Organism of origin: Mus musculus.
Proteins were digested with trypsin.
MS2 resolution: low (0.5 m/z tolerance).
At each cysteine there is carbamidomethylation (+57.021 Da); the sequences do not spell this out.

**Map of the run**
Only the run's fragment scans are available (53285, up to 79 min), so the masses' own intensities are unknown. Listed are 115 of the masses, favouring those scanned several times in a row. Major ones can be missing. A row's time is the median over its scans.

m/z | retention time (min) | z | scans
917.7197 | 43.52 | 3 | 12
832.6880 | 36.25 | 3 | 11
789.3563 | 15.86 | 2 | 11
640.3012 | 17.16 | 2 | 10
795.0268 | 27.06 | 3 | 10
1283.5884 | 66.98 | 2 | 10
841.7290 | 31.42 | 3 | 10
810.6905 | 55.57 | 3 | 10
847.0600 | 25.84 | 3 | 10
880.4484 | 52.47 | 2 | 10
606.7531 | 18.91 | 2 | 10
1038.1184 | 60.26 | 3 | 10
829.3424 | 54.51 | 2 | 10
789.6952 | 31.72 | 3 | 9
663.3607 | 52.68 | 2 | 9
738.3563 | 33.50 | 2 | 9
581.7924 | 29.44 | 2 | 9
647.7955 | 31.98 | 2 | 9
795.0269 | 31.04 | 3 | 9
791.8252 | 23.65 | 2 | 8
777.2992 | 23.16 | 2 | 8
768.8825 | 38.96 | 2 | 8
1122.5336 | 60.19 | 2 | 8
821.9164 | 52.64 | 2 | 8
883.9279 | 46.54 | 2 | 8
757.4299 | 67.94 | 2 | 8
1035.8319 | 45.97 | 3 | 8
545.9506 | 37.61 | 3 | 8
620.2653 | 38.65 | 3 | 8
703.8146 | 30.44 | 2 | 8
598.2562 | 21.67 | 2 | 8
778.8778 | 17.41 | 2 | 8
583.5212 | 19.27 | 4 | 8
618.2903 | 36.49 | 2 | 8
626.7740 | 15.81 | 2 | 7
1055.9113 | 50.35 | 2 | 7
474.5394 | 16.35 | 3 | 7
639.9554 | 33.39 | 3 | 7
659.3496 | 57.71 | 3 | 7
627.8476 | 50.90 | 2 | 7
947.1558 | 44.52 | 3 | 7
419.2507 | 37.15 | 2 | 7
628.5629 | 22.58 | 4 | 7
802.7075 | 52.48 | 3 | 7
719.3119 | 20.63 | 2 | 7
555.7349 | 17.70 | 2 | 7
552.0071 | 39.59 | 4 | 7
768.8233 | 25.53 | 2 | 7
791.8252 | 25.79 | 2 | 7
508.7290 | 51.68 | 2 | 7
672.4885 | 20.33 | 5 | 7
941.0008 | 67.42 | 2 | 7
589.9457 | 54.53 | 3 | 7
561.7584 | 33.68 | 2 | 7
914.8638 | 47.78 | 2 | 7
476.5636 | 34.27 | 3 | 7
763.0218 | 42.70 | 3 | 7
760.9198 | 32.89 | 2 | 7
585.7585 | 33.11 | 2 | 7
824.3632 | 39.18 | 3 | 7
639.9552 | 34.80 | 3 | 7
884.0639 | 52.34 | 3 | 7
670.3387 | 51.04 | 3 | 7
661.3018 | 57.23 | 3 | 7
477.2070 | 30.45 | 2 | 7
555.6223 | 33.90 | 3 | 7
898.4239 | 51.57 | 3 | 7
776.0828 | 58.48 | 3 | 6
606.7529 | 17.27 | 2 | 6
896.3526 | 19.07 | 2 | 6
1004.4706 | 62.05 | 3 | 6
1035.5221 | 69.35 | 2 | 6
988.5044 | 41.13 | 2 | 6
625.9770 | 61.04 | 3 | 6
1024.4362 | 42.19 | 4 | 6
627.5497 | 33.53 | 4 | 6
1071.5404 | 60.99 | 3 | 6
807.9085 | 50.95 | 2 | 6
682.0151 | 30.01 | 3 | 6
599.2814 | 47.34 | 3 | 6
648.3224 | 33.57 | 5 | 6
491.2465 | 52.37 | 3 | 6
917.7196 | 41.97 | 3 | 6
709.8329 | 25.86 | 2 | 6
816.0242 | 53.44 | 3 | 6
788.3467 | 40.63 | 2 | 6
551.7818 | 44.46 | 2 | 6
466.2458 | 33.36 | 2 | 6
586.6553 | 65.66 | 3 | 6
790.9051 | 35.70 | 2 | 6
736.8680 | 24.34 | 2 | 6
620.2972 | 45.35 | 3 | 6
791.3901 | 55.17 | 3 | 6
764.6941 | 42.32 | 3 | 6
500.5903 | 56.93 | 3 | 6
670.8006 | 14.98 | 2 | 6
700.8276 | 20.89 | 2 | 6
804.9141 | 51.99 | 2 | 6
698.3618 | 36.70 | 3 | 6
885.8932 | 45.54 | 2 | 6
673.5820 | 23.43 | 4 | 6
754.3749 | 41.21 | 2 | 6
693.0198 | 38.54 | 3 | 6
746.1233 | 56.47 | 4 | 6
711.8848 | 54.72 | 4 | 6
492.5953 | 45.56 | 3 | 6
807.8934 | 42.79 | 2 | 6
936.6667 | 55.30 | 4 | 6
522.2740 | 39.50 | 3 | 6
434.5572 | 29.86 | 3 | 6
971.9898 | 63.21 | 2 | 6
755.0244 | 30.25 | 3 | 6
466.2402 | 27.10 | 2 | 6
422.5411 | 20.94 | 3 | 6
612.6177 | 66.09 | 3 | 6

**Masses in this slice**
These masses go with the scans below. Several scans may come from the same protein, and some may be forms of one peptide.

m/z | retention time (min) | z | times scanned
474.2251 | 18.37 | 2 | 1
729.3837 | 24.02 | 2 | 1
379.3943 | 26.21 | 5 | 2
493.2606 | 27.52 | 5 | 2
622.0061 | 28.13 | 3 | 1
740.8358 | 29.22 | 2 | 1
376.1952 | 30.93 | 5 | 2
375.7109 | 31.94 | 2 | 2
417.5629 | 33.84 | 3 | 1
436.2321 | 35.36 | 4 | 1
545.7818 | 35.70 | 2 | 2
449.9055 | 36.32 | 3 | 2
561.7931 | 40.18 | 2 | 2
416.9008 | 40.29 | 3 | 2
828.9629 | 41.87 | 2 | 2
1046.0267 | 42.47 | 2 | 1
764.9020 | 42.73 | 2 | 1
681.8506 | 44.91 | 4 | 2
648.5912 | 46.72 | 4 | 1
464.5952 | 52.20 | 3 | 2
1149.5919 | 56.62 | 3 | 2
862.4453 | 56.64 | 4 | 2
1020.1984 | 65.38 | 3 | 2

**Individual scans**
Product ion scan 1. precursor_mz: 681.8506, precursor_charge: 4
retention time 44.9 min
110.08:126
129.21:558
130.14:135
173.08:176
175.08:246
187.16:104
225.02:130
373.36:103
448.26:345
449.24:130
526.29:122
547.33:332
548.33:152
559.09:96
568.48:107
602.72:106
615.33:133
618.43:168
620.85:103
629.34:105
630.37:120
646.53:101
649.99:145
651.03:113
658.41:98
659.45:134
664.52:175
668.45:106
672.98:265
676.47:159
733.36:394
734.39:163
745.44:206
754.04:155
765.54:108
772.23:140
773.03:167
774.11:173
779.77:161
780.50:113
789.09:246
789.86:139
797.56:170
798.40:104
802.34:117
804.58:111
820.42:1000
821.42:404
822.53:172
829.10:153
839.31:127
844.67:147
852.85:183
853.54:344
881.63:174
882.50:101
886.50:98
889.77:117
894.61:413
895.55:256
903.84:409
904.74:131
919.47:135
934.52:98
What it could be: unknown

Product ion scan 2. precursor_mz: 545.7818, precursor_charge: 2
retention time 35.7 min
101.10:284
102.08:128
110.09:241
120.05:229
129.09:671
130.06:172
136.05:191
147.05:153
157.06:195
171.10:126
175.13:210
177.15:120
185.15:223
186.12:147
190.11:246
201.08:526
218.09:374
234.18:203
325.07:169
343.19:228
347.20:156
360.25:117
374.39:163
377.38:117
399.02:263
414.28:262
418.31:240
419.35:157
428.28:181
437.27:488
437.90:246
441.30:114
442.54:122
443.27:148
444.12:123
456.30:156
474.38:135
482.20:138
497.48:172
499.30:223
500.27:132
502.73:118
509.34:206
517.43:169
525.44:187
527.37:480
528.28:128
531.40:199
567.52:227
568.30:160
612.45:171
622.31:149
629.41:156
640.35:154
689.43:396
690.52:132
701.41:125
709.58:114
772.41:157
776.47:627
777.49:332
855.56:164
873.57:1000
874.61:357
What it could be:
#1 GCPSGTLALSK | near certain, 99%
Identified fragments:
101.10:284 unassigned
102.08:128 unassigned
110.09:241 unassigned
120.05:229 unassigned
129.09:671 y1-H2O
130.06:172 unassigned
136.05:191 unassigned
147.05:153 y1
157.06:195 unassigned
171.10:126 unassigned
175.13:210 unassigned
177.15:120 unassigned
185.15:223 unassigned
186.12:147 unassigned
190.11:246 a2
201.08:526 unassigned
218.09:374 b2
234.18:203 y2
325.07:169 unassigned
343.19:228 unassigned
347.20:156 y3
360.25:117 unassigned
374.39:163 unassigned
377.38:117 unassigned
399.02:263 unassigned
414.28:262 unassigned
418.31:240 y4
419.35:157 unassigned
428.28:181 unassigned
437.27:488 y9++
437.90:246 unassigned
441.30:114 unassigned
442.54:122 unassigned
443.27:148 unassigned
444.12:123 unassigned
456.30:156 unassigned
474.38:135 unassigned
482.20:138 unassigned
497.48:172 unassigned
499.30:223 unassigned
500.27:132 unassigned
502.73:118 unassigned
509.34:206 unassigned
517.43:169 y10++
525.44:187 unassigned
527.37:480 unassigned
528.28:128 unassigned
531.40:199 y5
567.52:227 unassigned
568.30:160 unassigned
612.45:171 unassigned
622.31:149 unassigned
629.41:156 unassigned
640.35:154 unassigned
689.43:396 y7
690.52:132 y7 isotope
701.41:125 unassigned
709.58:114 unassigned
772.41:157 unassigned
776.47:627 y8
777.49:332 y8 isotope
855.56:164 y9-H2O
873.57:1000 y9
874.61:357 y9 isotope

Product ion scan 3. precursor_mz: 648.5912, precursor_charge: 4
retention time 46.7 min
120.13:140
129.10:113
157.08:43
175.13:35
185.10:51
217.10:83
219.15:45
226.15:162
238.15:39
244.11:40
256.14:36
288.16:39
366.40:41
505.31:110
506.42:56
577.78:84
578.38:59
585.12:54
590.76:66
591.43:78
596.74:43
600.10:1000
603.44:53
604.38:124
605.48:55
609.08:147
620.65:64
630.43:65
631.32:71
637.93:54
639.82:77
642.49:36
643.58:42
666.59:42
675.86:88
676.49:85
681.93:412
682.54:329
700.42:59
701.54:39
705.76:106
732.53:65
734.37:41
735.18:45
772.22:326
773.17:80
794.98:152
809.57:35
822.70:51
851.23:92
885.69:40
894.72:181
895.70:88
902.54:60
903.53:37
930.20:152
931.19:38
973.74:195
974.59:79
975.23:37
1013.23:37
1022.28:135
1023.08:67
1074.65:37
What it could be:
#1 GSVFSAPSASGTPNKETAGLKVGVSSR | near certain, 99%
Identified fragments:
120.13:140 Imm-F
129.10:113 unassigned
157.08:43 unassigned
175.13:35 unassigned
185.10:51 unassigned
217.10:83 unassigned
219.15:45 unassigned
226.15:162 b3-H2O
238.15:39 unassigned
244.11:40 unassigned
256.14:36 unassigned
288.16:39 unassigned
366.40:41 unassigned
505.31:110 y5
506.42:56 unassigned
577.78:84 unassigned
578.38:59 unassigned
585.12:54 unassigned
590.76:66 unassigned
591.43:78 unassigned
596.74:43 unassigned
600.10:1000 unassigned
603.44:53 unassigned
604.38:124 y6
605.48:55 y6 isotope
609.08:147 unassigned
620.65:64 unassigned
630.43:65 unassigned
631.32:71 unassigned
637.93:54 unassigned
639.82:77 unassigned
642.49:36 unassigned
643.58:42 unassigned
666.59:42 y13++
675.86:88 unassigned
676.49:85 unassigned
681.93:412 y21+++
682.54:329 unassigned
700.42:59 unassigned
701.54:39 unassigned
705.76:106 y22+++
732.53:65 y7
734.37:41 unassigned
735.18:45 unassigned
772.22:326 y15++
773.17:80 unassigned
794.98:152 unassigned
809.57:35 unassigned
822.70:51 y16++
851.23:92 y17++
885.69:40 unassigned
894.72:181 y18++
895.70:88 unassigned
902.54:60 y9
903.53:37 y9 isotope
930.20:152 y19++
931.19:38 unassigned
973.74:195 y10 or y20++
974.59:79 unassigned
975.23:37 unassigned
1013.23:37 unassigned
1022.28:135 y21++
1023.08:67 unassigned
1074.65:37 y11

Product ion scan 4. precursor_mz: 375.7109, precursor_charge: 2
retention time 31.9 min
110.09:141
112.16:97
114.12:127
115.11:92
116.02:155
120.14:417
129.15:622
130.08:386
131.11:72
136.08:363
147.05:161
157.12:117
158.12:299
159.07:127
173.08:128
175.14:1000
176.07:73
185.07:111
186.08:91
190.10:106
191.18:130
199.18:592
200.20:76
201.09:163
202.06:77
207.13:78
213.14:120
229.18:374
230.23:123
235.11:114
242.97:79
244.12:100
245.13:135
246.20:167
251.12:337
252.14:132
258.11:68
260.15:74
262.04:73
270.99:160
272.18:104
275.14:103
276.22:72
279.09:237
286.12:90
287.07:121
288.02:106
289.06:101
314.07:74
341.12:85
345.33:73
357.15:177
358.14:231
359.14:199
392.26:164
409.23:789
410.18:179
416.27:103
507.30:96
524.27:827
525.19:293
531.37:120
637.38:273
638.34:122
What it could be:
#1 NGGLYVK | long shot, 25%
Identified fragments:
110.09:141 unassigned
112.16:97 unassigned
114.12:127 unassigned
115.11:92 unassigned
116.02:155 unassigned
120.14:417 unassigned
129.15:622 y1-H2O
130.08:386 unassigned
131.11:72 unassigned
136.08:363 Imm-Y
147.05:161 y1
157.12:117 unassigned
158.12:299 unassigned
159.07:127 unassigned
173.08:128 unassigned
175.14:1000 unassigned
176.07:73 unassigned
185.07:111 unassigned
186.08:91 unassigned
190.10:106 unassigned
191.18:130 unassigned
199.18:592 unassigned
200.20:76 unassigned
201.09:163 a3
202.06:77 unassigned
207.13:78 unassigned
213.14:120 unassigned
229.18:374 b3
230.23:123 unassigned
235.11:114 unassigned
242.97:79 unassigned
244.12:100 unassigned
245.13:135 unassigned
246.20:167 y2
251.12:337 unassigned
252.14:132 unassigned
258.11:68 unassigned
260.15:74 unassigned
262.04:73 unassigned
270.99:160 unassigned
272.18:104 unassigned
275.14:103 unassigned
276.22:72 unassigned
279.09:237 unassigned
286.12:90 unassigned
287.07:121 unassigned
288.02:106 unassigned
289.06:101 unassigned
314.07:74 unassigned
341.12:85 unassigned
345.33:73 unassigned
357.15:177 unassigned
358.14:231 unassigned
359.14:199 unassigned
392.26:164 y3-NH3
409.23:789 y3
410.18:179 y3 isotope
416.27:103 unassigned
507.30:96 unassigned
524.27:827 unassigned
525.19:293 unassigned
531.37:120 unassigned
637.38:273 unassigned
638.34:122 unassigned

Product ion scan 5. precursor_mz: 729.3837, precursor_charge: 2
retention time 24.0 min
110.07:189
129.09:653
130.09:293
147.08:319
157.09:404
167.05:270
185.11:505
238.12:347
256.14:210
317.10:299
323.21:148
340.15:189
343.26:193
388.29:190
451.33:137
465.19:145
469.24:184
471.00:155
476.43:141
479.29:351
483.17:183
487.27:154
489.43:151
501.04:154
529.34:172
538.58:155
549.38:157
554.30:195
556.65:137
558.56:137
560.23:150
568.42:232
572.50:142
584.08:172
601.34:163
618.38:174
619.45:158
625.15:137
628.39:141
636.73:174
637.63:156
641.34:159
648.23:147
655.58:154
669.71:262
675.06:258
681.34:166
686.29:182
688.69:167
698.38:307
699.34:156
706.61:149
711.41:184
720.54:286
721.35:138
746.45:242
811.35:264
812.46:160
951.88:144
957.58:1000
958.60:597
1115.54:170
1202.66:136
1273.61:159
What it could be:
#1 PSASGTPNKETAGLK | near certain, 99%
Identified fragments:
110.07:189 unassigned
129.09:653 y1-H2O
130.09:293 unassigned
147.08:319 y1
157.09:404 a2
167.05:270 b2-H2O
185.11:505 b2
238.12:347 b3-H2O
256.14:210 b3
317.10:299 y3
323.21:148 unassigned
340.15:189 unassigned
343.26:193 b4
388.29:190 y4
451.33:137 unassigned
465.19:145 unassigned
469.24:184 unassigned
471.00:155 unassigned
476.43:141 unassigned
479.29:351 y9++
483.17:183 b6-H2O
487.27:154 unassigned
489.43:151 y5
501.04:154 unassigned
529.34:172 unassigned
538.58:155 unassigned
549.38:157 unassigned
554.30:195 unassigned
556.65:137 unassigned
558.56:137 y11++
560.23:150 unassigned
568.42:232 unassigned
572.50:142 unassigned
584.08:172 unassigned
601.34:163 y6-NH3
618.38:174 y6
619.45:158 unassigned
625.15:137 unassigned
628.39:141 unassigned
636.73:174 unassigned
637.63:156 unassigned
641.34:159 unassigned
648.23:147 unassigned
655.58:154 unassigned
669.71:262 unassigned
675.06:258 unassigned
681.34:166 unassigned
686.29:182 unassigned
688.69:167 unassigned
698.38:307 unassigned
699.34:156 unassigned
706.61:149 unassigned
711.41:184 unassigned
720.54:286 precursor-H2O++
721.35:138 unassigned
746.45:242 y7
811.35:264 unassigned
812.46:160 unassigned
951.88:144 unassigned
957.58:1000 y9
958.60:597 y9 isotope
1115.54:170 y11
1202.66:136 y12
1273.61:159 y13

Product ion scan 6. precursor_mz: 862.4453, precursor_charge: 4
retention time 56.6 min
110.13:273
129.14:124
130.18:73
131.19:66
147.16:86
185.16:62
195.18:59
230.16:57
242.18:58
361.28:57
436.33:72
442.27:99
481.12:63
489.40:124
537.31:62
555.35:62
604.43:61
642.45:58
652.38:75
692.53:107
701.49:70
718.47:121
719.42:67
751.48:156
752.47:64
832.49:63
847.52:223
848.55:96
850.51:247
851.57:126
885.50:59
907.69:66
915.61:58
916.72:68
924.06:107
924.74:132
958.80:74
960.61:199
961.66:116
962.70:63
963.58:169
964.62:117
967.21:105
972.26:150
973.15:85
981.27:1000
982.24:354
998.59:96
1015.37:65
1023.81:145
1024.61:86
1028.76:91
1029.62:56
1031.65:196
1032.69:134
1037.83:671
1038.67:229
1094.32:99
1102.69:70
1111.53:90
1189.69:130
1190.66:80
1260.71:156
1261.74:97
What it could be:
#1 LQGHTDVVISTACHPTENIIASAALENDKTIK | near certain, 99%
Identified fragments:
110.13:273 Imm-H
129.14:124 y1-H2O
130.18:73 unassigned
131.19:66 unassigned
147.16:86 y1
185.16:62 unassigned
195.18:59 unassigned
230.16:57 unassigned
242.18:58 b2
361.28:57 y3
436.33:72 b4
442.27:99 unassigned
481.12:63 unassigned
489.40:124 y4
537.31:62 b5
555.35:62 unassigned
604.43:61 y5
642.45:58 unassigned
652.38:75 b6
692.53:107 unassigned
701.49:70 y6-NH3
718.47:121 y6
719.42:67 y6 isotope
751.48:156 b7
752.47:64 b7 isotope
832.49:63 b8-H2O
847.52:223 y7
848.55:96 y7 isotope
850.51:247 b8
851.57:126 b8 isotope
885.50:59 unassigned
907.69:66 unassigned
915.61:58 unassigned
916.72:68 unassigned
924.06:107 b17++
924.74:132 unassigned
958.80:74 unassigned
960.61:199 y8
961.66:116 y8 isotope
962.70:63 unassigned
963.58:169 b9
964.62:117 unassigned
967.21:105 unassigned
972.26:150 b18-H2O++
973.15:85 unassigned
981.27:1000 b18++
982.24:354 unassigned
998.59:96 unassigned
1015.37:65 unassigned
1023.81:145 unassigned
1024.61:86 unassigned
1028.76:91 b19-H2O++
1029.62:56 unassigned
1031.65:196 y9
1032.69:134 y9 isotope
1037.83:671 b19++
1038.67:229 unassigned
1094.32:99 b20++
1102.69:70 y10
1111.53:90 unassigned
1189.69:130 y11
1190.66:80 y11 isotope
1260.71:156 y12
1261.74:97 y12 isotope

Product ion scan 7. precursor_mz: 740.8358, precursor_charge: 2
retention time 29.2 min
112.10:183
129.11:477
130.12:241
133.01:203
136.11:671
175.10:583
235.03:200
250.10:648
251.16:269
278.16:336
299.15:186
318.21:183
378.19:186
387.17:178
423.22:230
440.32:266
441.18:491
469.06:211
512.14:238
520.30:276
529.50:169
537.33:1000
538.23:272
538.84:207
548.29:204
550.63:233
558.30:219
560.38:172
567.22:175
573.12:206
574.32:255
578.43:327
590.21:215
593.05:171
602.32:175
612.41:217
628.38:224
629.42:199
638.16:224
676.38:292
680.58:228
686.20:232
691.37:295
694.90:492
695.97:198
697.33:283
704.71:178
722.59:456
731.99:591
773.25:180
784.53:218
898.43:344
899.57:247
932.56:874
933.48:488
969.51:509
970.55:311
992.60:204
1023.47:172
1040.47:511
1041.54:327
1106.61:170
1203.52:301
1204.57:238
What it could be:
#1 NYYAANSCPPPAR | near certain, 99%
Identified fragments:
112.10:183 unassigned
129.11:477 unassigned
130.12:241 unassigned
133.01:203 unassigned
136.11:671 Imm-Y
175.10:583 y1
235.03:200 unassigned
250.10:648 a2
251.16:269 unassigned
278.16:336 b2
299.15:186 unassigned
318.21:183 unassigned
378.19:186 unassigned
387.17:178 unassigned
423.22:230 b3-H2O or y4-NH3
440.32:266 y4
441.18:491 b3
469.06:211 unassigned
512.14:238 b4
520.30:276 y5-NH3
529.50:169 unassigned
537.33:1000 y5
538.23:272 y5 isotope
538.84:207 unassigned
548.29:204 unassigned
550.63:233 unassigned
558.30:219 unassigned
560.38:172 unassigned
567.22:175 unassigned
573.12:206 unassigned
574.32:255 unassigned
578.43:327 unassigned
590.21:215 unassigned
593.05:171 unassigned
602.32:175 y11++
612.41:217 unassigned
628.38:224 unassigned
629.42:199 unassigned
638.16:224 unassigned
676.38:292 unassigned
680.58:228 unassigned
686.20:232 unassigned
691.37:295 unassigned
694.90:492 unassigned
695.97:198 unassigned
697.33:283 y6 or b6
704.71:178 unassigned
722.59:456 unassigned
731.99:591 precursor-H2O++
773.25:180 unassigned
784.53:218 unassigned
898.43:344 y8
899.57:247 y8 isotope
932.56:874 unassigned
933.48:488 unassigned
969.51:509 y9
970.55:311 y9 isotope
992.60:204 unassigned
1023.47:172 y10-NH3 or b9-H2O
1040.47:511 y10
1041.54:327 y10 isotope
1106.61:170 unassigned
1203.52:301 y11
1204.57:238 y11 isotope

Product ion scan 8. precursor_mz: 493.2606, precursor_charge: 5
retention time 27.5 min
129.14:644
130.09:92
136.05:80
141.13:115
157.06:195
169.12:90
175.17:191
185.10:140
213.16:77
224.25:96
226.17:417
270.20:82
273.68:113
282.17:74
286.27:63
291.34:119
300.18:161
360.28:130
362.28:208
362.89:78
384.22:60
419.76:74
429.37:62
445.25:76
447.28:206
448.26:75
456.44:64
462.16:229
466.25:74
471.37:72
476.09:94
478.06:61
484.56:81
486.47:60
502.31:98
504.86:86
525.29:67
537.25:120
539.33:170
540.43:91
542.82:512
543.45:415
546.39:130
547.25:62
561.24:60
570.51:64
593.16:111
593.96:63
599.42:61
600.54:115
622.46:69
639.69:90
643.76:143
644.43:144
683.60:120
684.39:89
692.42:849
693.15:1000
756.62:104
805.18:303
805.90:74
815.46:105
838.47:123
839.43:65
What it could be:
#1 SPDGNKSPAPKPSDLRPGDVSGKR | near certain, 99%
Identified fragments:
129.14:644 unassigned
130.09:92 unassigned
136.05:80 unassigned
141.13:115 unassigned
157.06:195 a2 or y1-H2O
169.12:90 unassigned
175.17:191 y1
185.10:140 b2
213.16:77 unassigned
224.25:96 y4++
226.17:417 unassigned
270.20:82 unassigned
273.68:113 y5++
282.17:74 b3-H2O
286.27:63 y2-NH3
291.34:119 unassigned
300.18:161 b3
360.28:130 y3
362.28:208 unassigned
362.89:78 unassigned
384.22:60 unassigned
419.76:74 unassigned
429.37:62 y4-H2O
445.25:76 unassigned
447.28:206 y4
448.26:75 y4 isotope
456.44:64 unassigned
462.16:229 y13+++
466.25:74 unassigned
471.37:72 b5
476.09:94 unassigned
478.06:61 unassigned
484.56:81 unassigned
486.47:60 y9++
502.31:98 unassigned
504.86:86 y14+++
525.29:67 unassigned
537.25:120 y15+++
539.33:170 unassigned
540.43:91 unassigned
542.82:512 y10++
543.45:415 unassigned
546.39:130 y5
547.25:62 y5 isotope
561.24:60 unassigned
570.51:64 unassigned
593.16:111 unassigned
593.96:63 unassigned
599.42:61 b6
600.54:115 y11++
622.46:69 unassigned
639.69:90 unassigned
643.76:143 y12++
644.43:144 unassigned
683.60:120 y13-H2O++
684.39:89 unassigned
692.42:849 y13++
693.15:1000 unassigned
756.62:104 y14++
805.18:303 y15++
805.90:74 unassigned
815.46:105 y8
838.47:123 unassigned
839.43:65 unassigned

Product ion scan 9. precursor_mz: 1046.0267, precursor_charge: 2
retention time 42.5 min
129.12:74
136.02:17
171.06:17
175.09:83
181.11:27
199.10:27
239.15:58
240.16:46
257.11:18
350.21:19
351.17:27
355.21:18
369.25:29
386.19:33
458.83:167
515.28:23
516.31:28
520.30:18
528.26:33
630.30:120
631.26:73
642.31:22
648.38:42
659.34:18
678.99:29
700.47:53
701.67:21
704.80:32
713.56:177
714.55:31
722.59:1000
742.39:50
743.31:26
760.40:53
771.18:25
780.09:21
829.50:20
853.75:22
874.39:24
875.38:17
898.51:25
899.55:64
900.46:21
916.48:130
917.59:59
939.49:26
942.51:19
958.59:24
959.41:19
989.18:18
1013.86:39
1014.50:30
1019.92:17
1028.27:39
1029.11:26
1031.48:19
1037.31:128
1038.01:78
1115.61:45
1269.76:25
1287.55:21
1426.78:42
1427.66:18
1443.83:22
What it could be:
#1 QKEFDPTITDGSLSGPSRR | near certain, 99%
Identified fragments:
129.12:74 unassigned
136.02:17 unassigned
171.06:17 unassigned
175.09:83 y1
181.11:27 unassigned
199.10:27 unassigned
239.15:58 b2-H2O
240.16:46 unassigned
257.11:18 b2
350.21:19 unassigned
351.17:27 unassigned
355.21:18 unassigned
369.25:29 b3-NH3
386.19:33 b3
458.83:167 y9++
515.28:23 unassigned
516.31:28 unassigned
520.30:18 unassigned
528.26:33 unassigned
630.30:120 b5-H2O
631.26:73 unassigned
642.31:22 y6-NH3
648.38:42 b5
659.34:18 y6
678.99:29 unassigned
700.47:53 unassigned
701.67:21 unassigned
704.80:32 unassigned
713.56:177 y14-H2O++
714.55:31 unassigned
722.59:1000 y14++
742.39:50 unassigned
743.31:26 unassigned
760.40:53 unassigned
771.18:25 unassigned
780.09:21 unassigned
829.50:20 b7-NH3
853.75:22 unassigned
874.39:24 unassigned
875.38:17 unassigned
898.51:25 y9-H2O
899.55:64 y9-NH3
900.46:21 y9-NH3 isotope
916.48:130 y9
917.59:59 y9 isotope
939.49:26 unassigned
942.51:19 b8-NH3
958.59:24 unassigned
959.41:19 unassigned
989.18:18 unassigned
1013.86:39 unassigned
1014.50:30 y10-NH3
1019.92:17 unassigned
1028.27:39 unassigned
1029.11:26 unassigned
1031.48:19 unassigned
1037.31:128 precursor-H2O++
1038.01:78 unassigned
1115.61:45 y11-NH3
1269.76:25 unassigned
1287.55:21 unassigned
1426.78:42 y14-NH3
1427.66:18 y14-NH3 isotope
1443.83:22 y14

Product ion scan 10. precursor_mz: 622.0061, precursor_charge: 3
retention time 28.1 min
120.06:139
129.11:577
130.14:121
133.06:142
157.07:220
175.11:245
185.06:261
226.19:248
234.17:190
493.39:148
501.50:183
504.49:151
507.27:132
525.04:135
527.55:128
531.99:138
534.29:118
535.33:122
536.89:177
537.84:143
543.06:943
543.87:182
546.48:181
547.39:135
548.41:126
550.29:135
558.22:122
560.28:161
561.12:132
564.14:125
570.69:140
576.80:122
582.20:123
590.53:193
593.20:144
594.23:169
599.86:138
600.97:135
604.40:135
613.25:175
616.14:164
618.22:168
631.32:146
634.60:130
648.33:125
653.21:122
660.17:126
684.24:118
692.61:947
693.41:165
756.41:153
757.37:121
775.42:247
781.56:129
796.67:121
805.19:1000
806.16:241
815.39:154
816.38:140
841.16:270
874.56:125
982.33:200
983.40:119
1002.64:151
Relative to scan 8, this peptide measures about 598.27 Da lighter. Shared peaks include scan 8's b2, y1, y5, y8, y10++, y13++, y14++ and y15++.
What it could be:
#1 SPAPKPSDLRPGDVSGKR | near certain, 99%
Identified fragments:
120.06:139 unassigned
129.11:577 unassigned
130.14:121 unassigned
133.06:142 unassigned
157.07:220 a2 or y1-H2O
175.11:245 y1
185.06:261 b2
226.19:248 unassigned
234.17:190 unassigned
493.39:148 unassigned
501.50:183 unassigned
504.49:151 unassigned
507.27:132 unassigned
525.04:135 unassigned
527.55:128 unassigned
531.99:138 unassigned
534.29:118 unassigned
535.33:122 unassigned
536.89:177 unassigned
537.84:143 unassigned
543.06:943 y10++
543.87:182 unassigned
546.48:181 y5
547.39:135 unassigned
548.41:126 unassigned
550.29:135 unassigned
558.22:122 unassigned
560.28:161 b6-H2O
561.12:132 unassigned
564.14:125 unassigned
570.69:140 unassigned
576.80:122 unassigned
582.20:123 unassigned
590.53:193 unassigned
593.20:144 unassigned
594.23:169 unassigned
599.86:138 unassigned
600.97:135 unassigned
604.40:135 unassigned
613.25:175 unassigned
616.14:164 precursor-H2O+++
618.22:168 unassigned
631.32:146 unassigned
634.60:130 unassigned
648.33:125 b7-NH3
653.21:122 unassigned
660.17:126 unassigned
684.24:118 unassigned
692.61:947 y13++
693.41:165 unassigned
756.41:153 y14++
757.37:121 unassigned
775.42:247 unassigned
781.56:129 b16++
796.67:121 unassigned
805.19:1000 y15++
806.16:241 unassigned
815.39:154 y8
816.38:140 unassigned
841.16:270 unassigned
874.56:125 unassigned
982.33:200 unassigned
983.40:119 unassigned
1002.64:151 unassigned

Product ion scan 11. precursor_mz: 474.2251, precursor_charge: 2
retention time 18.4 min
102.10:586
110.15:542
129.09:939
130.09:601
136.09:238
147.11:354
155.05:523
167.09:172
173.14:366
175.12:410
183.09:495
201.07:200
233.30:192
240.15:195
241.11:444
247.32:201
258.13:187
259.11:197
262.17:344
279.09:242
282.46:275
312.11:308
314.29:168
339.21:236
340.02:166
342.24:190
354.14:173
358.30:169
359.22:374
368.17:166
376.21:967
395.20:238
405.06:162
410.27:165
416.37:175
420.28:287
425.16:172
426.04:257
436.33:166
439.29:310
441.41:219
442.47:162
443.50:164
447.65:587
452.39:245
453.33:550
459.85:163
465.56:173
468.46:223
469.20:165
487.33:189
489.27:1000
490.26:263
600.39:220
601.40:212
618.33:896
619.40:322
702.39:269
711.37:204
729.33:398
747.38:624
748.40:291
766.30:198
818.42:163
What it could be:
#1 EAEELNSR | near certain, 99%
Identified fragments:
102.10:586 a1
110.15:542 unassigned
129.09:939 unassigned
130.09:601 unassigned
136.09:238 unassigned
147.11:354 unassigned
155.05:523 unassigned
167.09:172 unassigned
173.14:366 a2
175.12:410 y1
183.09:495 b2-H2O
201.07:200 b2
233.30:192 unassigned
240.15:195 unassigned
241.11:444 unassigned
247.32:201 unassigned
258.13:187 unassigned
259.11:197 unassigned
262.17:344 y2
279.09:242 unassigned
282.46:275 unassigned
312.11:308 b3-H2O
314.29:168 unassigned
339.21:236 unassigned
340.02:166 unassigned
342.24:190 unassigned
354.14:173 unassigned
358.30:169 unassigned
359.22:374 unassigned
368.17:166 unassigned
376.21:967 y3
395.20:238 unassigned
405.06:162 unassigned
410.27:165 unassigned
416.37:175 unassigned
420.28:287 unassigned
425.16:172 unassigned
426.04:257 unassigned
436.33:166 unassigned
439.29:310 unassigned
441.41:219 unassigned
442.47:162 unassigned
443.50:164 unassigned
447.65:587 unassigned
452.39:245 unassigned
453.33:550 unassigned
459.85:163 unassigned
465.56:173 unassigned
468.46:223 unassigned
469.20:165 unassigned
487.33:189 unassigned
489.27:1000 y4
490.26:263 y4 isotope
600.39:220 unassigned
601.40:212 unassigned
618.33:896 y5
619.40:322 y5 isotope
702.39:269 unassigned
711.37:204 unassigned
729.33:398 unassigned
747.38:624 y6
748.40:291 y6 isotope
766.30:198 unassigned
818.42:163 y7

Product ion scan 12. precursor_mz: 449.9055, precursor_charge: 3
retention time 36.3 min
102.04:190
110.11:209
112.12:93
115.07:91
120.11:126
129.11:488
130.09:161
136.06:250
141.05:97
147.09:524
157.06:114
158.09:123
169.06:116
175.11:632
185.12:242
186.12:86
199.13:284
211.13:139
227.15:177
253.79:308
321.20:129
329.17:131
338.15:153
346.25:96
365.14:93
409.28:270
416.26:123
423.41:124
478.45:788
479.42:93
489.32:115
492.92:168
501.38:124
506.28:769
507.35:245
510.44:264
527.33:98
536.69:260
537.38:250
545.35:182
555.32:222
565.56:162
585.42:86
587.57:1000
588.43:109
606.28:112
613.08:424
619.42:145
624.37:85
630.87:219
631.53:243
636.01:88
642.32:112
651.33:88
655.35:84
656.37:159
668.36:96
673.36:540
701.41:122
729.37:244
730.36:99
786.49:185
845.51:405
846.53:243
What it could be:
#1 SSTARPELPAYR | near certain, 99%
Identified fragments:
102.04:190 unassigned
110.11:209 unassigned
112.12:93 unassigned
115.07:91 unassigned
120.11:126 unassigned
129.11:488 unassigned
130.09:161 unassigned
136.06:250 Imm-Y
141.05:97 unassigned
147.09:524 a2
157.06:114 b2-H2O or y1-H2O
158.09:123 y1-NH3 or b2-NH3
169.06:116 unassigned
175.11:632 y1 or b2
185.12:242 unassigned
186.12:86 unassigned
199.13:284 unassigned
211.13:139 unassigned
227.15:177 unassigned
253.79:308 y4++
321.20:129 y2-NH3
329.17:131 b4-H2O
338.15:153 y2
346.25:96 unassigned
365.14:93 b7++
409.28:270 y3
416.26:123 unassigned
423.41:124 y7++
478.45:788 unassigned
479.42:93 unassigned
489.32:115 unassigned
492.92:168 unassigned
501.38:124 y8++
506.28:769 y4
507.35:245 y4 isotope
510.44:264 unassigned
527.33:98 unassigned
536.69:260 unassigned
537.38:250 unassigned
545.35:182 unassigned
555.32:222 unassigned
565.56:162 unassigned
585.42:86 unassigned
587.57:1000 y10++ or b11++
588.43:109 unassigned
606.28:112 unassigned
613.08:424 unassigned
619.42:145 y5
624.37:85 unassigned
630.87:219 y11++
631.53:243 unassigned
636.01:88 unassigned
642.32:112 unassigned
651.33:88 unassigned
655.35:84 unassigned
656.37:159 unassigned
668.36:96 unassigned
673.36:540 unassigned
701.41:122 unassigned
729.37:244 b7
730.36:99 b7 isotope
786.49:185 unassigned
845.51:405 y7
846.53:243 y7 isotope

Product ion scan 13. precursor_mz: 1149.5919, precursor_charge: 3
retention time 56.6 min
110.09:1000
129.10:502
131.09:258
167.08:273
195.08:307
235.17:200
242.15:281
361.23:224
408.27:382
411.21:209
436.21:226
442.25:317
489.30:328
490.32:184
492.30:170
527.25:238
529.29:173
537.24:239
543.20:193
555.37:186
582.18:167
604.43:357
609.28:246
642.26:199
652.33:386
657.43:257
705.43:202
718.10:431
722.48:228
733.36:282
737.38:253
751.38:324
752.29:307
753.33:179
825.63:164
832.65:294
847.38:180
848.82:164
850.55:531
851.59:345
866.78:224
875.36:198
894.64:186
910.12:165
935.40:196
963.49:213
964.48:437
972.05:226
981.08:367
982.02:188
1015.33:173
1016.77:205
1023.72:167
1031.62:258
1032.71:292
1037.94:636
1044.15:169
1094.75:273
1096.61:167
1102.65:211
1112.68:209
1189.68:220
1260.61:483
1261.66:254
Same neutral mass as scan 6, in a different charge state and at about the same time. Recurring here: scan 6's y3, y4, y5, y7, y9, y10, y11 and y12.
What it could be:
#1 LQGHTDVVISTACHPTENIIASAALENDKTIK | near certain, 99%
Identified fragments:
110.09:1000 Imm-H
129.10:502 y1-H2O
131.09:258 unassigned
167.08:273 unassigned
195.08:307 unassigned
235.17:200 unassigned
242.15:281 b2
361.23:224 y3
408.27:382 a4
411.21:209 unassigned
436.21:226 b4
442.25:317 unassigned
489.30:328 y4
490.32:184 unassigned
492.30:170 unassigned
527.25:238 unassigned
529.29:173 unassigned
537.24:239 b5
543.20:193 unassigned
555.37:186 unassigned
582.18:167 unassigned
604.43:357 y5
609.28:246 unassigned
642.26:199 unassigned
652.33:386 b6
657.43:257 unassigned
705.43:202 unassigned
718.10:431 unassigned
722.48:228 unassigned
733.36:282 b7-H2O
737.38:253 unassigned
751.38:324 b7
752.29:307 unassigned
753.33:179 unassigned
825.63:164 unassigned
832.65:294 unassigned
847.38:180 y7
848.82:164 unassigned
850.55:531 b8 or b16-H2O++
851.59:345 unassigned
866.78:224 unassigned
875.36:198 unassigned
894.64:186 unassigned
910.12:165 unassigned
935.40:196 unassigned
963.49:213 b9
964.48:437 y18++
972.05:226 b18-H2O++
981.08:367 b18++
982.02:188 unassigned
1015.33:173 unassigned
1016.77:205 unassigned
1023.72:167 unassigned
1031.62:258 y9
1032.71:292 unassigned
1037.94:636 b19++
1044.15:169 unassigned
1094.75:273 unassigned
1096.61:167 unassigned
1102.65:211 y10
1112.68:209 unassigned
1189.68:220 y11
1260.61:483 y12
1261.66:254 y12 isotope

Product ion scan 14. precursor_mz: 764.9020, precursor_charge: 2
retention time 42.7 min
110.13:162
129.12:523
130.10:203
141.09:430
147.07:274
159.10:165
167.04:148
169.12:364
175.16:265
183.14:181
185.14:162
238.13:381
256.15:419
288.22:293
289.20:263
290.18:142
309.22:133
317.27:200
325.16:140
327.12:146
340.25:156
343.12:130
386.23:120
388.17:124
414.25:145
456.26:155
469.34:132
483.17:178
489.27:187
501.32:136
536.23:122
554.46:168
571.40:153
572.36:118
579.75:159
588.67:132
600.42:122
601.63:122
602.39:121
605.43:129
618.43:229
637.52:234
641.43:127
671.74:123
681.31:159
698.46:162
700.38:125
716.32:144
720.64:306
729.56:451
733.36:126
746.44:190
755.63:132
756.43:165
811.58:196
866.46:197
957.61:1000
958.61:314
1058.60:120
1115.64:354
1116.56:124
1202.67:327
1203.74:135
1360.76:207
Against scan 5, the neutral mass is about 71.04 Da heavier. The peaks in common include scan 5's y3, y4, y5, y6, y7, y9, y11 and y12. Shifted by that mass: scan 5's b2 to 256.15 (b3 here), b3 to 327.12 (b4 here), b4 to 414.25 (b5 here).
What it could be:
#1 APSASGTPNKETAGLK | near certain, 99%
Identified fragments:
110.13:162 unassigned
129.12:523 y1-H2O
130.10:203 unassigned
141.09:430 a2
147.07:274 y1
159.10:165 unassigned
167.04:148 unassigned
169.12:364 b2
175.16:265 unassigned
183.14:181 unassigned
185.14:162 unassigned
238.13:381 b3-H2O
256.15:419 b3
288.22:293 unassigned
289.20:263 unassigned
290.18:142 unassigned
309.22:133 b4-H2O
317.27:200 y3
325.16:140 unassigned
327.12:146 b4
340.25:156 unassigned
343.12:130 unassigned
386.23:120 a5
388.17:124 y4
414.25:145 b5
456.26:155 b10++
469.34:132 unassigned
483.17:178 unassigned
489.27:187 y5
501.32:136 unassigned
536.23:122 unassigned
554.46:168 unassigned
571.40:153 b12++
572.36:118 unassigned
579.75:159 unassigned
588.67:132 unassigned
600.42:122 y6-H2O
601.63:122 unassigned
602.39:121 unassigned
605.43:129 unassigned
618.43:229 y6
637.52:234 y13++
641.43:127 unassigned
671.74:123 unassigned
681.31:159 unassigned
698.46:162 unassigned
700.38:125 unassigned
716.32:144 unassigned
720.64:306 y15-H2O++
729.56:451 y15++
733.36:126 unassigned
746.44:190 y7
755.63:132 unassigned
756.43:165 unassigned
811.58:196 unassigned
866.46:197 unassigned
957.61:1000 y9
958.61:314 y9 isotope
1058.60:120 y10
1115.64:354 y11
1116.56:124 y11 isotope
1202.67:327 y12
1203.74:135 y12 isotope
1360.76:207 y14

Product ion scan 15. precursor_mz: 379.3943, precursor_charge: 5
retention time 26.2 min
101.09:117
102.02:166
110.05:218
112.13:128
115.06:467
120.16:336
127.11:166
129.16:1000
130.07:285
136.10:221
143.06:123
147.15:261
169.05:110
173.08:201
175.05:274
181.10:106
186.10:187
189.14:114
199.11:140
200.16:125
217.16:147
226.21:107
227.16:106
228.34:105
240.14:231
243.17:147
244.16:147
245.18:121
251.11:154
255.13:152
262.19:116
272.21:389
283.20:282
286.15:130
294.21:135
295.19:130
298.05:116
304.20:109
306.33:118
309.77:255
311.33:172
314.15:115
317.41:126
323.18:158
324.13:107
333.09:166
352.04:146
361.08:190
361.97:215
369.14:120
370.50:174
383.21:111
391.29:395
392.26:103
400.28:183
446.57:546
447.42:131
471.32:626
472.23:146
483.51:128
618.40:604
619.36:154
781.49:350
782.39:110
What it could be:
#1 QKM[Oxidation]PEDGLSEDKKPFK | near certain, 99%
Identified fragments:
101.09:117 a1
102.02:166 unassigned
110.05:218 unassigned
112.13:128 unassigned
115.06:467 unassigned
120.16:336 Imm-F
127.11:166 unassigned
129.16:1000 b2++ or y1-H2O
130.07:285 unassigned
136.10:221 unassigned
143.06:123 unassigned
147.15:261 y1
169.05:110 unassigned
173.08:201 unassigned
175.05:274 unassigned
181.10:106 unassigned
186.10:187 unassigned
189.14:114 unassigned
199.11:140 unassigned
200.16:125 unassigned
217.16:147 unassigned
226.21:107 unassigned
227.16:106 unassigned
228.34:105 unassigned
240.14:231 b2-NH3
243.17:147 unassigned
244.16:147 unassigned
245.18:121 unassigned
251.11:154 unassigned
255.13:152 unassigned
262.19:116 unassigned
272.21:389 unassigned
283.20:282 unassigned
286.15:130 unassigned
294.21:135 y2
295.19:130 unassigned
298.05:116 unassigned
304.20:109 unassigned
306.33:118 unassigned
309.77:255 unassigned
311.33:172 unassigned
314.15:115 unassigned
317.41:126 unassigned
323.18:158 unassigned
324.13:107 unassigned
333.09:166 unassigned
352.04:146 unassigned
361.08:190 unassigned
361.97:215 unassigned
369.14:120 unassigned
370.50:174 unassigned
383.21:111 unassigned
391.29:395 y3
392.26:103 y3 isotope
400.28:183 unassigned
446.57:546 y7++
447.42:131 unassigned
471.32:626 unassigned
472.23:146 unassigned
483.51:128 unassigned
618.40:604 unassigned
619.36:154 unassigned
781.49:350 unassigned
782.39:110 unassigned

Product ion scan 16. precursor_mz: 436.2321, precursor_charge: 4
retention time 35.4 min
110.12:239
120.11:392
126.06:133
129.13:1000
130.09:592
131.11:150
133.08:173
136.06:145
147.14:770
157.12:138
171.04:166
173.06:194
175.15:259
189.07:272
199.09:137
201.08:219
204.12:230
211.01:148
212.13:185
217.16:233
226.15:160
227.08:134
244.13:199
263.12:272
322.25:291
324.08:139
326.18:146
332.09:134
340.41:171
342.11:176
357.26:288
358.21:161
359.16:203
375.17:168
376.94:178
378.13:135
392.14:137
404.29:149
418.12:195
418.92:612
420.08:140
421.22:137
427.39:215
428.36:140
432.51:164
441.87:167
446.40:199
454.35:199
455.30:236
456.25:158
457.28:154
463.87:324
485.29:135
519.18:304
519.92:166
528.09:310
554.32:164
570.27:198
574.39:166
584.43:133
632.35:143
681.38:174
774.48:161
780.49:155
What it could be: none found

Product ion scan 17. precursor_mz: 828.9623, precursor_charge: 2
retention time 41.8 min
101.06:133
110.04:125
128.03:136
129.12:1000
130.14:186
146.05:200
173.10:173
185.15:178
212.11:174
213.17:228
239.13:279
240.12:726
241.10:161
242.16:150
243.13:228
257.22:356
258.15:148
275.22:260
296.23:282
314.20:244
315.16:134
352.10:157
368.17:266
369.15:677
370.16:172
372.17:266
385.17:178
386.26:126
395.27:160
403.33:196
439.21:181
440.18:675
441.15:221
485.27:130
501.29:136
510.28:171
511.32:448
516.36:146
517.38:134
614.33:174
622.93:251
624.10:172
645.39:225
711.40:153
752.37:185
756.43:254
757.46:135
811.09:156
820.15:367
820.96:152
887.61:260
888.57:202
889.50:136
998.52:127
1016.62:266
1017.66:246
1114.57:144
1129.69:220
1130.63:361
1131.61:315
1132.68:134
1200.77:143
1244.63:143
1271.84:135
What it could be:
#1 QQEAALELEELKKK | near certain, 99%
Identified fragments:
101.06:133 a1
110.04:125 unassigned
128.03:136 unassigned
129.12:1000 y1-H2O
130.14:186 unassigned
146.05:200 unassigned
173.10:173 unassigned
185.15:178 unassigned
212.11:174 unassigned
213.17:228 unassigned
239.13:279 b2-H2O
240.12:726 b2-NH3
241.10:161 unassigned
242.16:150 unassigned
243.13:228 unassigned
257.22:356 b2 or y2-H2O
258.15:148 unassigned
275.22:260 y2
296.23:282 unassigned
314.20:244 unassigned
315.16:134 unassigned
352.10:157 unassigned
368.17:266 b3-H2O
369.15:677 b3-NH3
370.16:172 b3-NH3 isotope
372.17:266 unassigned
385.17:178 unassigned
386.26:126 unassigned
395.27:160 unassigned
403.33:196 y3
439.21:181 b4-H2O
440.18:675 b4-NH3
441.15:221 b4-NH3 isotope
485.27:130 unassigned
501.29:136 unassigned
510.28:171 b5-H2O
511.32:448 b5-NH3
516.36:146 y4
517.38:134 unassigned
614.33:174 unassigned
622.93:251 unassigned
624.10:172 unassigned
645.39:225 y5
711.40:153 unassigned
752.37:185 b7-H2O
756.43:254 unassigned
757.46:135 unassigned
811.09:156 unassigned
820.15:367 precursor-H2O++
820.96:152 unassigned
887.61:260 y7
888.57:202 unassigned
889.50:136 unassigned
998.52:127 unassigned
1016.62:266 y8
1017.66:246 unassigned
1114.57:144 unassigned
1129.69:220 y9
1130.63:361 unassigned
1131.61:315 unassigned
1132.68:134 unassigned
1200.77:143 y10
1244.63:143 unassigned
1271.84:135 y11

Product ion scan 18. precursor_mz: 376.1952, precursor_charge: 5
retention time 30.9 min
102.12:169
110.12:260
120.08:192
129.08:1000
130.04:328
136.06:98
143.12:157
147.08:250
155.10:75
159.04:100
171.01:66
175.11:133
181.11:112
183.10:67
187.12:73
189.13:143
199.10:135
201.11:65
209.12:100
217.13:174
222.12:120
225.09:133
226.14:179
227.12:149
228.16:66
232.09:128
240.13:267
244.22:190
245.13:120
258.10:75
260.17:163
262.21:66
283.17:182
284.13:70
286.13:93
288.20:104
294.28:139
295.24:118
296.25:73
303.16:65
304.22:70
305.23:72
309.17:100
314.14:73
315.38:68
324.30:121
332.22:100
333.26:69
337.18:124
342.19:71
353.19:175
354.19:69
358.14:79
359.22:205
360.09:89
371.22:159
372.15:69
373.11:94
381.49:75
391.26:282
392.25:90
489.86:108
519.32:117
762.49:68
Against scan 15, the neutral mass is about 16.00 Da lighter. Shared peaks include scan 15's y1, y2 and y3.
What it could be:
#1 QKMPEDGLSEDKKPFK | near certain, 99%
Identified fragments:
102.12:169 unassigned
110.12:260 unassigned
120.08:192 Imm-F
129.08:1000 y1-H2O or b2++
130.04:328 unassigned
136.06:98 unassigned
143.12:157 unassigned
147.08:250 y1
155.10:75 unassigned
159.04:100 unassigned
171.01:66 unassigned
175.11:133 unassigned
181.11:112 unassigned
183.10:67 unassigned
187.12:73 unassigned
189.13:143 unassigned
199.10:135 unassigned
201.11:65 unassigned
209.12:100 unassigned
217.13:174 unassigned
222.12:120 unassigned
225.09:133 unassigned
226.14:179 unassigned
227.12:149 unassigned
228.16:66 unassigned
232.09:128 unassigned
240.13:267 b2-NH3
244.22:190 unassigned
245.13:120 unassigned
258.10:75 unassigned
260.17:163 unassigned
262.21:66 unassigned
283.17:182 unassigned
284.13:70 unassigned
286.13:93 unassigned
288.20:104 unassigned
294.28:139 y2
295.24:118 unassigned
296.25:73 unassigned
303.16:65 unassigned
304.22:70 unassigned
305.23:72 unassigned
309.17:100 unassigned
314.14:73 unassigned
315.38:68 unassigned
324.30:121 y5++
332.22:100 unassigned
333.26:69 unassigned
337.18:124 unassigned
342.19:71 unassigned
353.19:175 unassigned
354.19:69 unassigned
358.14:79 unassigned
359.22:205 unassigned
360.09:89 unassigned
371.22:159 b3-NH3
372.15:69 unassigned
373.11:94 unassigned
381.49:75 unassigned
391.26:282 y3
392.25:90 y3 isotope
489.86:108 y8++
519.32:117 y4
762.49:68 y6

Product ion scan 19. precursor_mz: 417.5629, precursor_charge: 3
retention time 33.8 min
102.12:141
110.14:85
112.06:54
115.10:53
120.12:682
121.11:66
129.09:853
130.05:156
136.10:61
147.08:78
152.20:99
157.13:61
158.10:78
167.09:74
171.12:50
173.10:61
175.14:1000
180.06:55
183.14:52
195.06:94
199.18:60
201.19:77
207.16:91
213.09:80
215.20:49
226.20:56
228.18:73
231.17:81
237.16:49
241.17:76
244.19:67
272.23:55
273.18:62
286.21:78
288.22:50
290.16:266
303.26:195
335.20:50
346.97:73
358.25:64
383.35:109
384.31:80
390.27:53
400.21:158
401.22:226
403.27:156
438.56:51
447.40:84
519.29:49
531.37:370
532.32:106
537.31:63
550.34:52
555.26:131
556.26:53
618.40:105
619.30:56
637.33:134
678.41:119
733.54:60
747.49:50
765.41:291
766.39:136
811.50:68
What it could be:
#1 EEVKSFLDRK | near certain, 99%
Identified fragments:
102.12:141 a1
110.14:85 unassigned
112.06:54 unassigned
115.10:53 unassigned
120.12:682 Imm-F
121.11:66 unassigned
129.09:853 y1-H2O
130.05:156 unassigned
136.10:61 unassigned
147.08:78 y1
152.20:99 y2++
157.13:61 unassigned
158.10:78 unassigned
167.09:74 unassigned
171.12:50 unassigned
173.10:61 unassigned
175.14:1000 unassigned
180.06:55 unassigned
183.14:52 unassigned
195.06:94 unassigned
199.18:60 unassigned
201.19:77 unassigned
207.16:91 unassigned
213.09:80 unassigned
215.20:49 unassigned
226.20:56 unassigned
228.18:73 unassigned
231.17:81 a2
237.16:49 unassigned
241.17:76 b2-H2O
244.19:67 unassigned
272.23:55 unassigned
273.18:62 unassigned
286.21:78 unassigned
288.22:50 unassigned
290.16:266 unassigned
303.26:195 y2
335.20:50 unassigned
346.97:73 unassigned
358.25:64 b3
383.35:109 y6++
384.31:80 unassigned
390.27:53 unassigned
400.21:158 y3-H2O
401.22:226 y3-NH3
403.27:156 unassigned
438.56:51 unassigned
447.40:84 y7++
519.29:49 unassigned
531.37:370 y4
532.32:106 y4 isotope
537.31:63 unassigned
550.34:52 unassigned
555.26:131 b5-H2O
556.26:53 b5-H2O isotope
618.40:105 unassigned
619.30:56 unassigned
637.33:134 unassigned
678.41:119 y5
733.54:60 unassigned
747.49:50 unassigned
765.41:291 y6
766.39:136 y6 isotope
811.50:68 unassigned

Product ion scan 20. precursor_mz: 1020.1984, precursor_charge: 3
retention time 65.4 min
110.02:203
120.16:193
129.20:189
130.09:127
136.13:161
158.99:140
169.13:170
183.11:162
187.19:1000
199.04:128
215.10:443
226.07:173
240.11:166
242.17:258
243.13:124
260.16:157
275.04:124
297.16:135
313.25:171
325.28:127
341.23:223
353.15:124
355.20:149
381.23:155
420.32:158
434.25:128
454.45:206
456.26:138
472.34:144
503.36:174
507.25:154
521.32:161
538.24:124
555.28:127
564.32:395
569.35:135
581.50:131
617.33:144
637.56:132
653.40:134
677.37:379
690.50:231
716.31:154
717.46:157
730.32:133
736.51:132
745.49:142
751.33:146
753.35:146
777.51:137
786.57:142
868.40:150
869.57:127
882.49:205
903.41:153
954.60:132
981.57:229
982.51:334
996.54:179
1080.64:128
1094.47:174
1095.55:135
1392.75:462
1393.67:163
What it could be:
#1 TLTGTVIDSGDGVTHVIPVAEGYVIGSCIK | very likely, 90%
Identified fragments:
110.02:203 Imm-H
120.16:193 unassigned
129.20:189 unassigned
130.09:127 unassigned
136.13:161 Imm-Y
158.99:140 unassigned
169.13:170 unassigned
183.11:162 unassigned
187.19:1000 a2
199.04:128 unassigned
215.10:443 b2
226.07:173 unassigned
240.11:166 unassigned
242.17:258 y2-H2O
243.13:124 unassigned
260.16:157 y2
275.04:124 unassigned
297.16:135 unassigned
313.25:171 unassigned
325.28:127 unassigned
341.23:223 unassigned
353.15:124 unassigned
355.20:149 b4-H2O
381.23:155 unassigned
420.32:158 y3
434.25:128 unassigned
454.45:206 unassigned
456.26:138 b5-H2O
472.34:144 unassigned
503.36:174 unassigned
507.25:154 y4
521.32:161 unassigned
538.24:124 unassigned
555.28:127 b6-H2O
564.32:395 y5
569.35:135 unassigned
581.50:131 y16+++
617.33:144 unassigned
637.56:132 unassigned
653.40:134 unassigned
677.37:379 y6
690.50:231 unassigned
716.31:154 unassigned
717.46:157 unassigned
730.32:133 unassigned
736.51:132 unassigned
745.49:142 unassigned
751.33:146 unassigned
753.35:146 unassigned
777.51:137 b16++
786.57:142 unassigned
868.40:150 unassigned
869.57:127 unassigned
882.49:205 b18++
903.41:153 unassigned
954.60:132 unassigned
981.57:229 unassigned
982.51:334 unassigned
996.54:179 y9
1080.64:128 unassigned
1094.47:174 unassigned
1095.55:135 unassigned
1392.75:462 y13
1393.67:163 y13 isotope

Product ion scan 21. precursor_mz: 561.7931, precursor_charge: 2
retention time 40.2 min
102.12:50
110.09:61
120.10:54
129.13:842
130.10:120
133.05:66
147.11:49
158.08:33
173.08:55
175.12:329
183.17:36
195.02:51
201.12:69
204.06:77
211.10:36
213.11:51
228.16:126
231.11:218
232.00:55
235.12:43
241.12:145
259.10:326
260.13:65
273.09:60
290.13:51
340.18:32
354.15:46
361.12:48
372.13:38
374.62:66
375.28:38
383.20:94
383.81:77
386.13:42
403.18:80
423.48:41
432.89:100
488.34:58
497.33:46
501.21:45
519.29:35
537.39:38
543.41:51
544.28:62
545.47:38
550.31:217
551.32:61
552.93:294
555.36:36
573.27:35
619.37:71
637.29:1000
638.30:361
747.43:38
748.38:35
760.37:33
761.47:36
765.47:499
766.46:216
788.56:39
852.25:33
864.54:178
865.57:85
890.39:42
Compared with scan 19, the neutral mass is about 128.10 Da lighter. Shifted by that mass, divided by the ion's charge: that scan's y2 to 175.12 (y1 here), y4 to 403.18 (y3 here), y5 to 550.31 (y4 here), y6 to 637.29 (y5 here), y7++ to 383.20 (y6++ here).
What it could be:
#1 EEVKSFLDR | near certain, 99%
Identified fragments:
102.12:50 a1
110.09:61 unassigned
120.10:54 Imm-F
129.13:842 unassigned
130.10:120 unassigned
133.05:66 unassigned
147.11:49 unassigned
158.08:33 y1-NH3
173.08:55 unassigned
175.12:329 y1
183.17:36 unassigned
195.02:51 unassigned
201.12:69 unassigned
204.06:77 unassigned
211.10:36 unassigned
213.11:51 unassigned
228.16:126 unassigned
231.11:218 a2
232.00:55 unassigned
235.12:43 unassigned
241.12:145 b2-H2O
259.10:326 b2
260.13:65 unassigned
273.09:60 y2-NH3
290.13:51 y2
340.18:32 b3-H2O
354.15:46 unassigned
361.12:48 unassigned
372.13:38 unassigned
374.62:66 unassigned
375.28:38 unassigned
383.20:94 y6++
383.81:77 unassigned
386.13:42 unassigned
403.18:80 y3
423.48:41 unassigned
432.89:100 y7++
488.34:58 unassigned
497.33:46 y8++
501.21:45 unassigned
519.29:35 unassigned
537.39:38 unassigned
543.41:51 unassigned
544.28:62 unassigned
545.47:38 unassigned
550.31:217 y4
551.32:61 y4 isotope
552.93:294 precursor-H2O++
555.36:36 b5-H2O
573.27:35 b5
619.37:71 y5-H2O
637.29:1000 y5
638.30:361 y5 isotope
747.43:38 y6-H2O
748.38:35 unassigned
760.37:33 unassigned
761.47:36 unassigned
765.47:499 y6
766.46:216 y6 isotope
788.56:39 unassigned
852.25:33 unassigned
864.54:178 y7
865.57:85 y7 isotope
890.39:42 unassigned

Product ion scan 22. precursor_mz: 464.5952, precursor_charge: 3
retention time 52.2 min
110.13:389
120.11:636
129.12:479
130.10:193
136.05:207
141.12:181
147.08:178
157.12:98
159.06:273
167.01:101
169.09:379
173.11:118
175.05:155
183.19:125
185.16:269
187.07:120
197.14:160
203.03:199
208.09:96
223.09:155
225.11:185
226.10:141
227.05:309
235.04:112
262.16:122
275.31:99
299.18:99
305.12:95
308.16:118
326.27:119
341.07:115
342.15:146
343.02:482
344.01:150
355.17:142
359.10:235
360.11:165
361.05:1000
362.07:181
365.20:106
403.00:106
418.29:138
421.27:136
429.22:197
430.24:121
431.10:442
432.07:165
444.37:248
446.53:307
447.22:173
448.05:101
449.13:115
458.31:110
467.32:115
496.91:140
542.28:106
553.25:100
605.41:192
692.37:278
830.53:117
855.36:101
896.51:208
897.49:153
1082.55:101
What it could be:
#1 LPVSVGFSGCLKK | near certain, 99%
Identified fragments:
110.13:389 unassigned
120.11:636 Imm-F
129.12:479 y1-H2O
130.10:193 unassigned
136.05:207 unassigned
141.12:181 unassigned
147.08:178 y1
157.12:98 unassigned
159.06:273 unassigned
167.01:101 unassigned
169.09:379 unassigned
173.11:118 unassigned
175.05:155 unassigned
183.19:125 a2
185.16:269 unassigned
187.07:120 unassigned
197.14:160 unassigned
203.03:199 unassigned
208.09:96 unassigned
223.09:155 unassigned
225.11:185 unassigned
226.10:141 unassigned
227.05:309 unassigned
235.04:112 unassigned
262.16:122 unassigned
275.31:99 y2
299.18:99 unassigned
305.12:95 unassigned
308.16:118 unassigned
326.27:119 unassigned
341.07:115 unassigned
342.15:146 unassigned
343.02:482 unassigned
344.01:150 unassigned
355.17:142 unassigned
359.10:235 unassigned
360.11:165 unassigned
361.05:1000 unassigned
362.07:181 unassigned
365.20:106 unassigned
403.00:106 unassigned
418.29:138 unassigned
421.27:136 unassigned
429.22:197 unassigned
430.24:121 unassigned
431.10:442 unassigned
432.07:165 unassigned
444.37:248 unassigned
446.53:307 unassigned
447.22:173 unassigned
448.05:101 unassigned
449.13:115 y8++
458.31:110 unassigned
467.32:115 unassigned
496.91:140 unassigned
542.28:106 y10++
553.25:100 b6
605.41:192 y5
692.37:278 y6
830.53:117 unassigned
855.36:101 unassigned
896.51:208 y8
897.49:153 y8 isotope
1082.55:101 y10

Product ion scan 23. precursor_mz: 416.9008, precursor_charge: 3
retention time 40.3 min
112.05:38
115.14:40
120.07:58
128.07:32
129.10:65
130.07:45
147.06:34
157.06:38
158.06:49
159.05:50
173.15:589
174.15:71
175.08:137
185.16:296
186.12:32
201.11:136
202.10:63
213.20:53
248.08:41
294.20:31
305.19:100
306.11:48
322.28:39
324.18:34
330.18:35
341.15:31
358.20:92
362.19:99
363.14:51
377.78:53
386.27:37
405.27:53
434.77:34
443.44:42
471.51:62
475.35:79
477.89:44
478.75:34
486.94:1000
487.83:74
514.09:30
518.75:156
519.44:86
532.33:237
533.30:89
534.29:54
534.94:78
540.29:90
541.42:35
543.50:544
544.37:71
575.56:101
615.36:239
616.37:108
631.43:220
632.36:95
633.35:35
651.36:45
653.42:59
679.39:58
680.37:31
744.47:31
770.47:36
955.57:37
What it could be: no confident match

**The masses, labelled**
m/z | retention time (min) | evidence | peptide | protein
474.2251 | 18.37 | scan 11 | EAEELNSR | Lama5
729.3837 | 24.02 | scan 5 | PSASGTPNKETAGLK | Cald1
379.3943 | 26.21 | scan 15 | QKM[Oxidation]PEDGLSEDKKPFK | Cald1
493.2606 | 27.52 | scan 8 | SPDGNKSPAPKPSDLRPGDVSGKR | Cald1
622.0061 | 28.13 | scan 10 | SPAPKPSDLRPGDVSGKR | Cald1
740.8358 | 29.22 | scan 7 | NYYAANSCPPPAR | Zmat3
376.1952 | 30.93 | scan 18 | QKMPEDGLSEDKKPFK | Cald1
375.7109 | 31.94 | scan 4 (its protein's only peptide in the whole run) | NGGLYVK (only a guess) | Adck5, if the peptide is right (rests on one peptide)
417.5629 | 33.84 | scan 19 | EEVKSFLDRK | Cald1
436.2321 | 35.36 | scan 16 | unknown | -
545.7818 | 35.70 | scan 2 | GCPSGTLALSK | Lama5
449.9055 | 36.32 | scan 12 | SSTARPELPAYR | Lama5
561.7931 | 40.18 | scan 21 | EEVKSFLDR | Cald1
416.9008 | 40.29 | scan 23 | unknown | -
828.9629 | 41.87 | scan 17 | QQEAALELEELKKK | Cald1
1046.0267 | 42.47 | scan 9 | QKEFDPTITDGSLSGPSRR | Cald1
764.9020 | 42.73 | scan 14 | APSASGTPNKETAGLK | Cald1
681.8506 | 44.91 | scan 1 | unknown | -
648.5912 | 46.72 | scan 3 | GSVFSAPSASGTPNKETAGLKVGVSSR | Cald1
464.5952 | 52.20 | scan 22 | LPVSVGFSGCLKK | Lama5
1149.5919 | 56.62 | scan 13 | LQGHTDVVISTACHPTENIIASAALENDKTIK | Wdr5
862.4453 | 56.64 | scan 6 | LQGHTDVVISTACHPTENIIASAALENDKTIK | Wdr5
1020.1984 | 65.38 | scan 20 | TLTGTVIDSGDGVTHVIPVAEGYVIGSCIK | Actr3

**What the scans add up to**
- Scans 2, 11, 12 and 22: 4 peptides of Laminin subunit alpha-5 (Lama5, Q61001). These scans cover residues 2399-2406, 3479-3491, 3648-3659 and 3688-3698 of its 3718 residues.
- Scans 3, 5, 8, 9, 10, 14, 15, 17, 18, 19 and 21: 10 peptides of Caldesmon 1 (Cald1, E9QA16). These scans cover residues 118-136, 219-228, 302-315, 364-379, 462-488 and 496-519 of its 536 residues.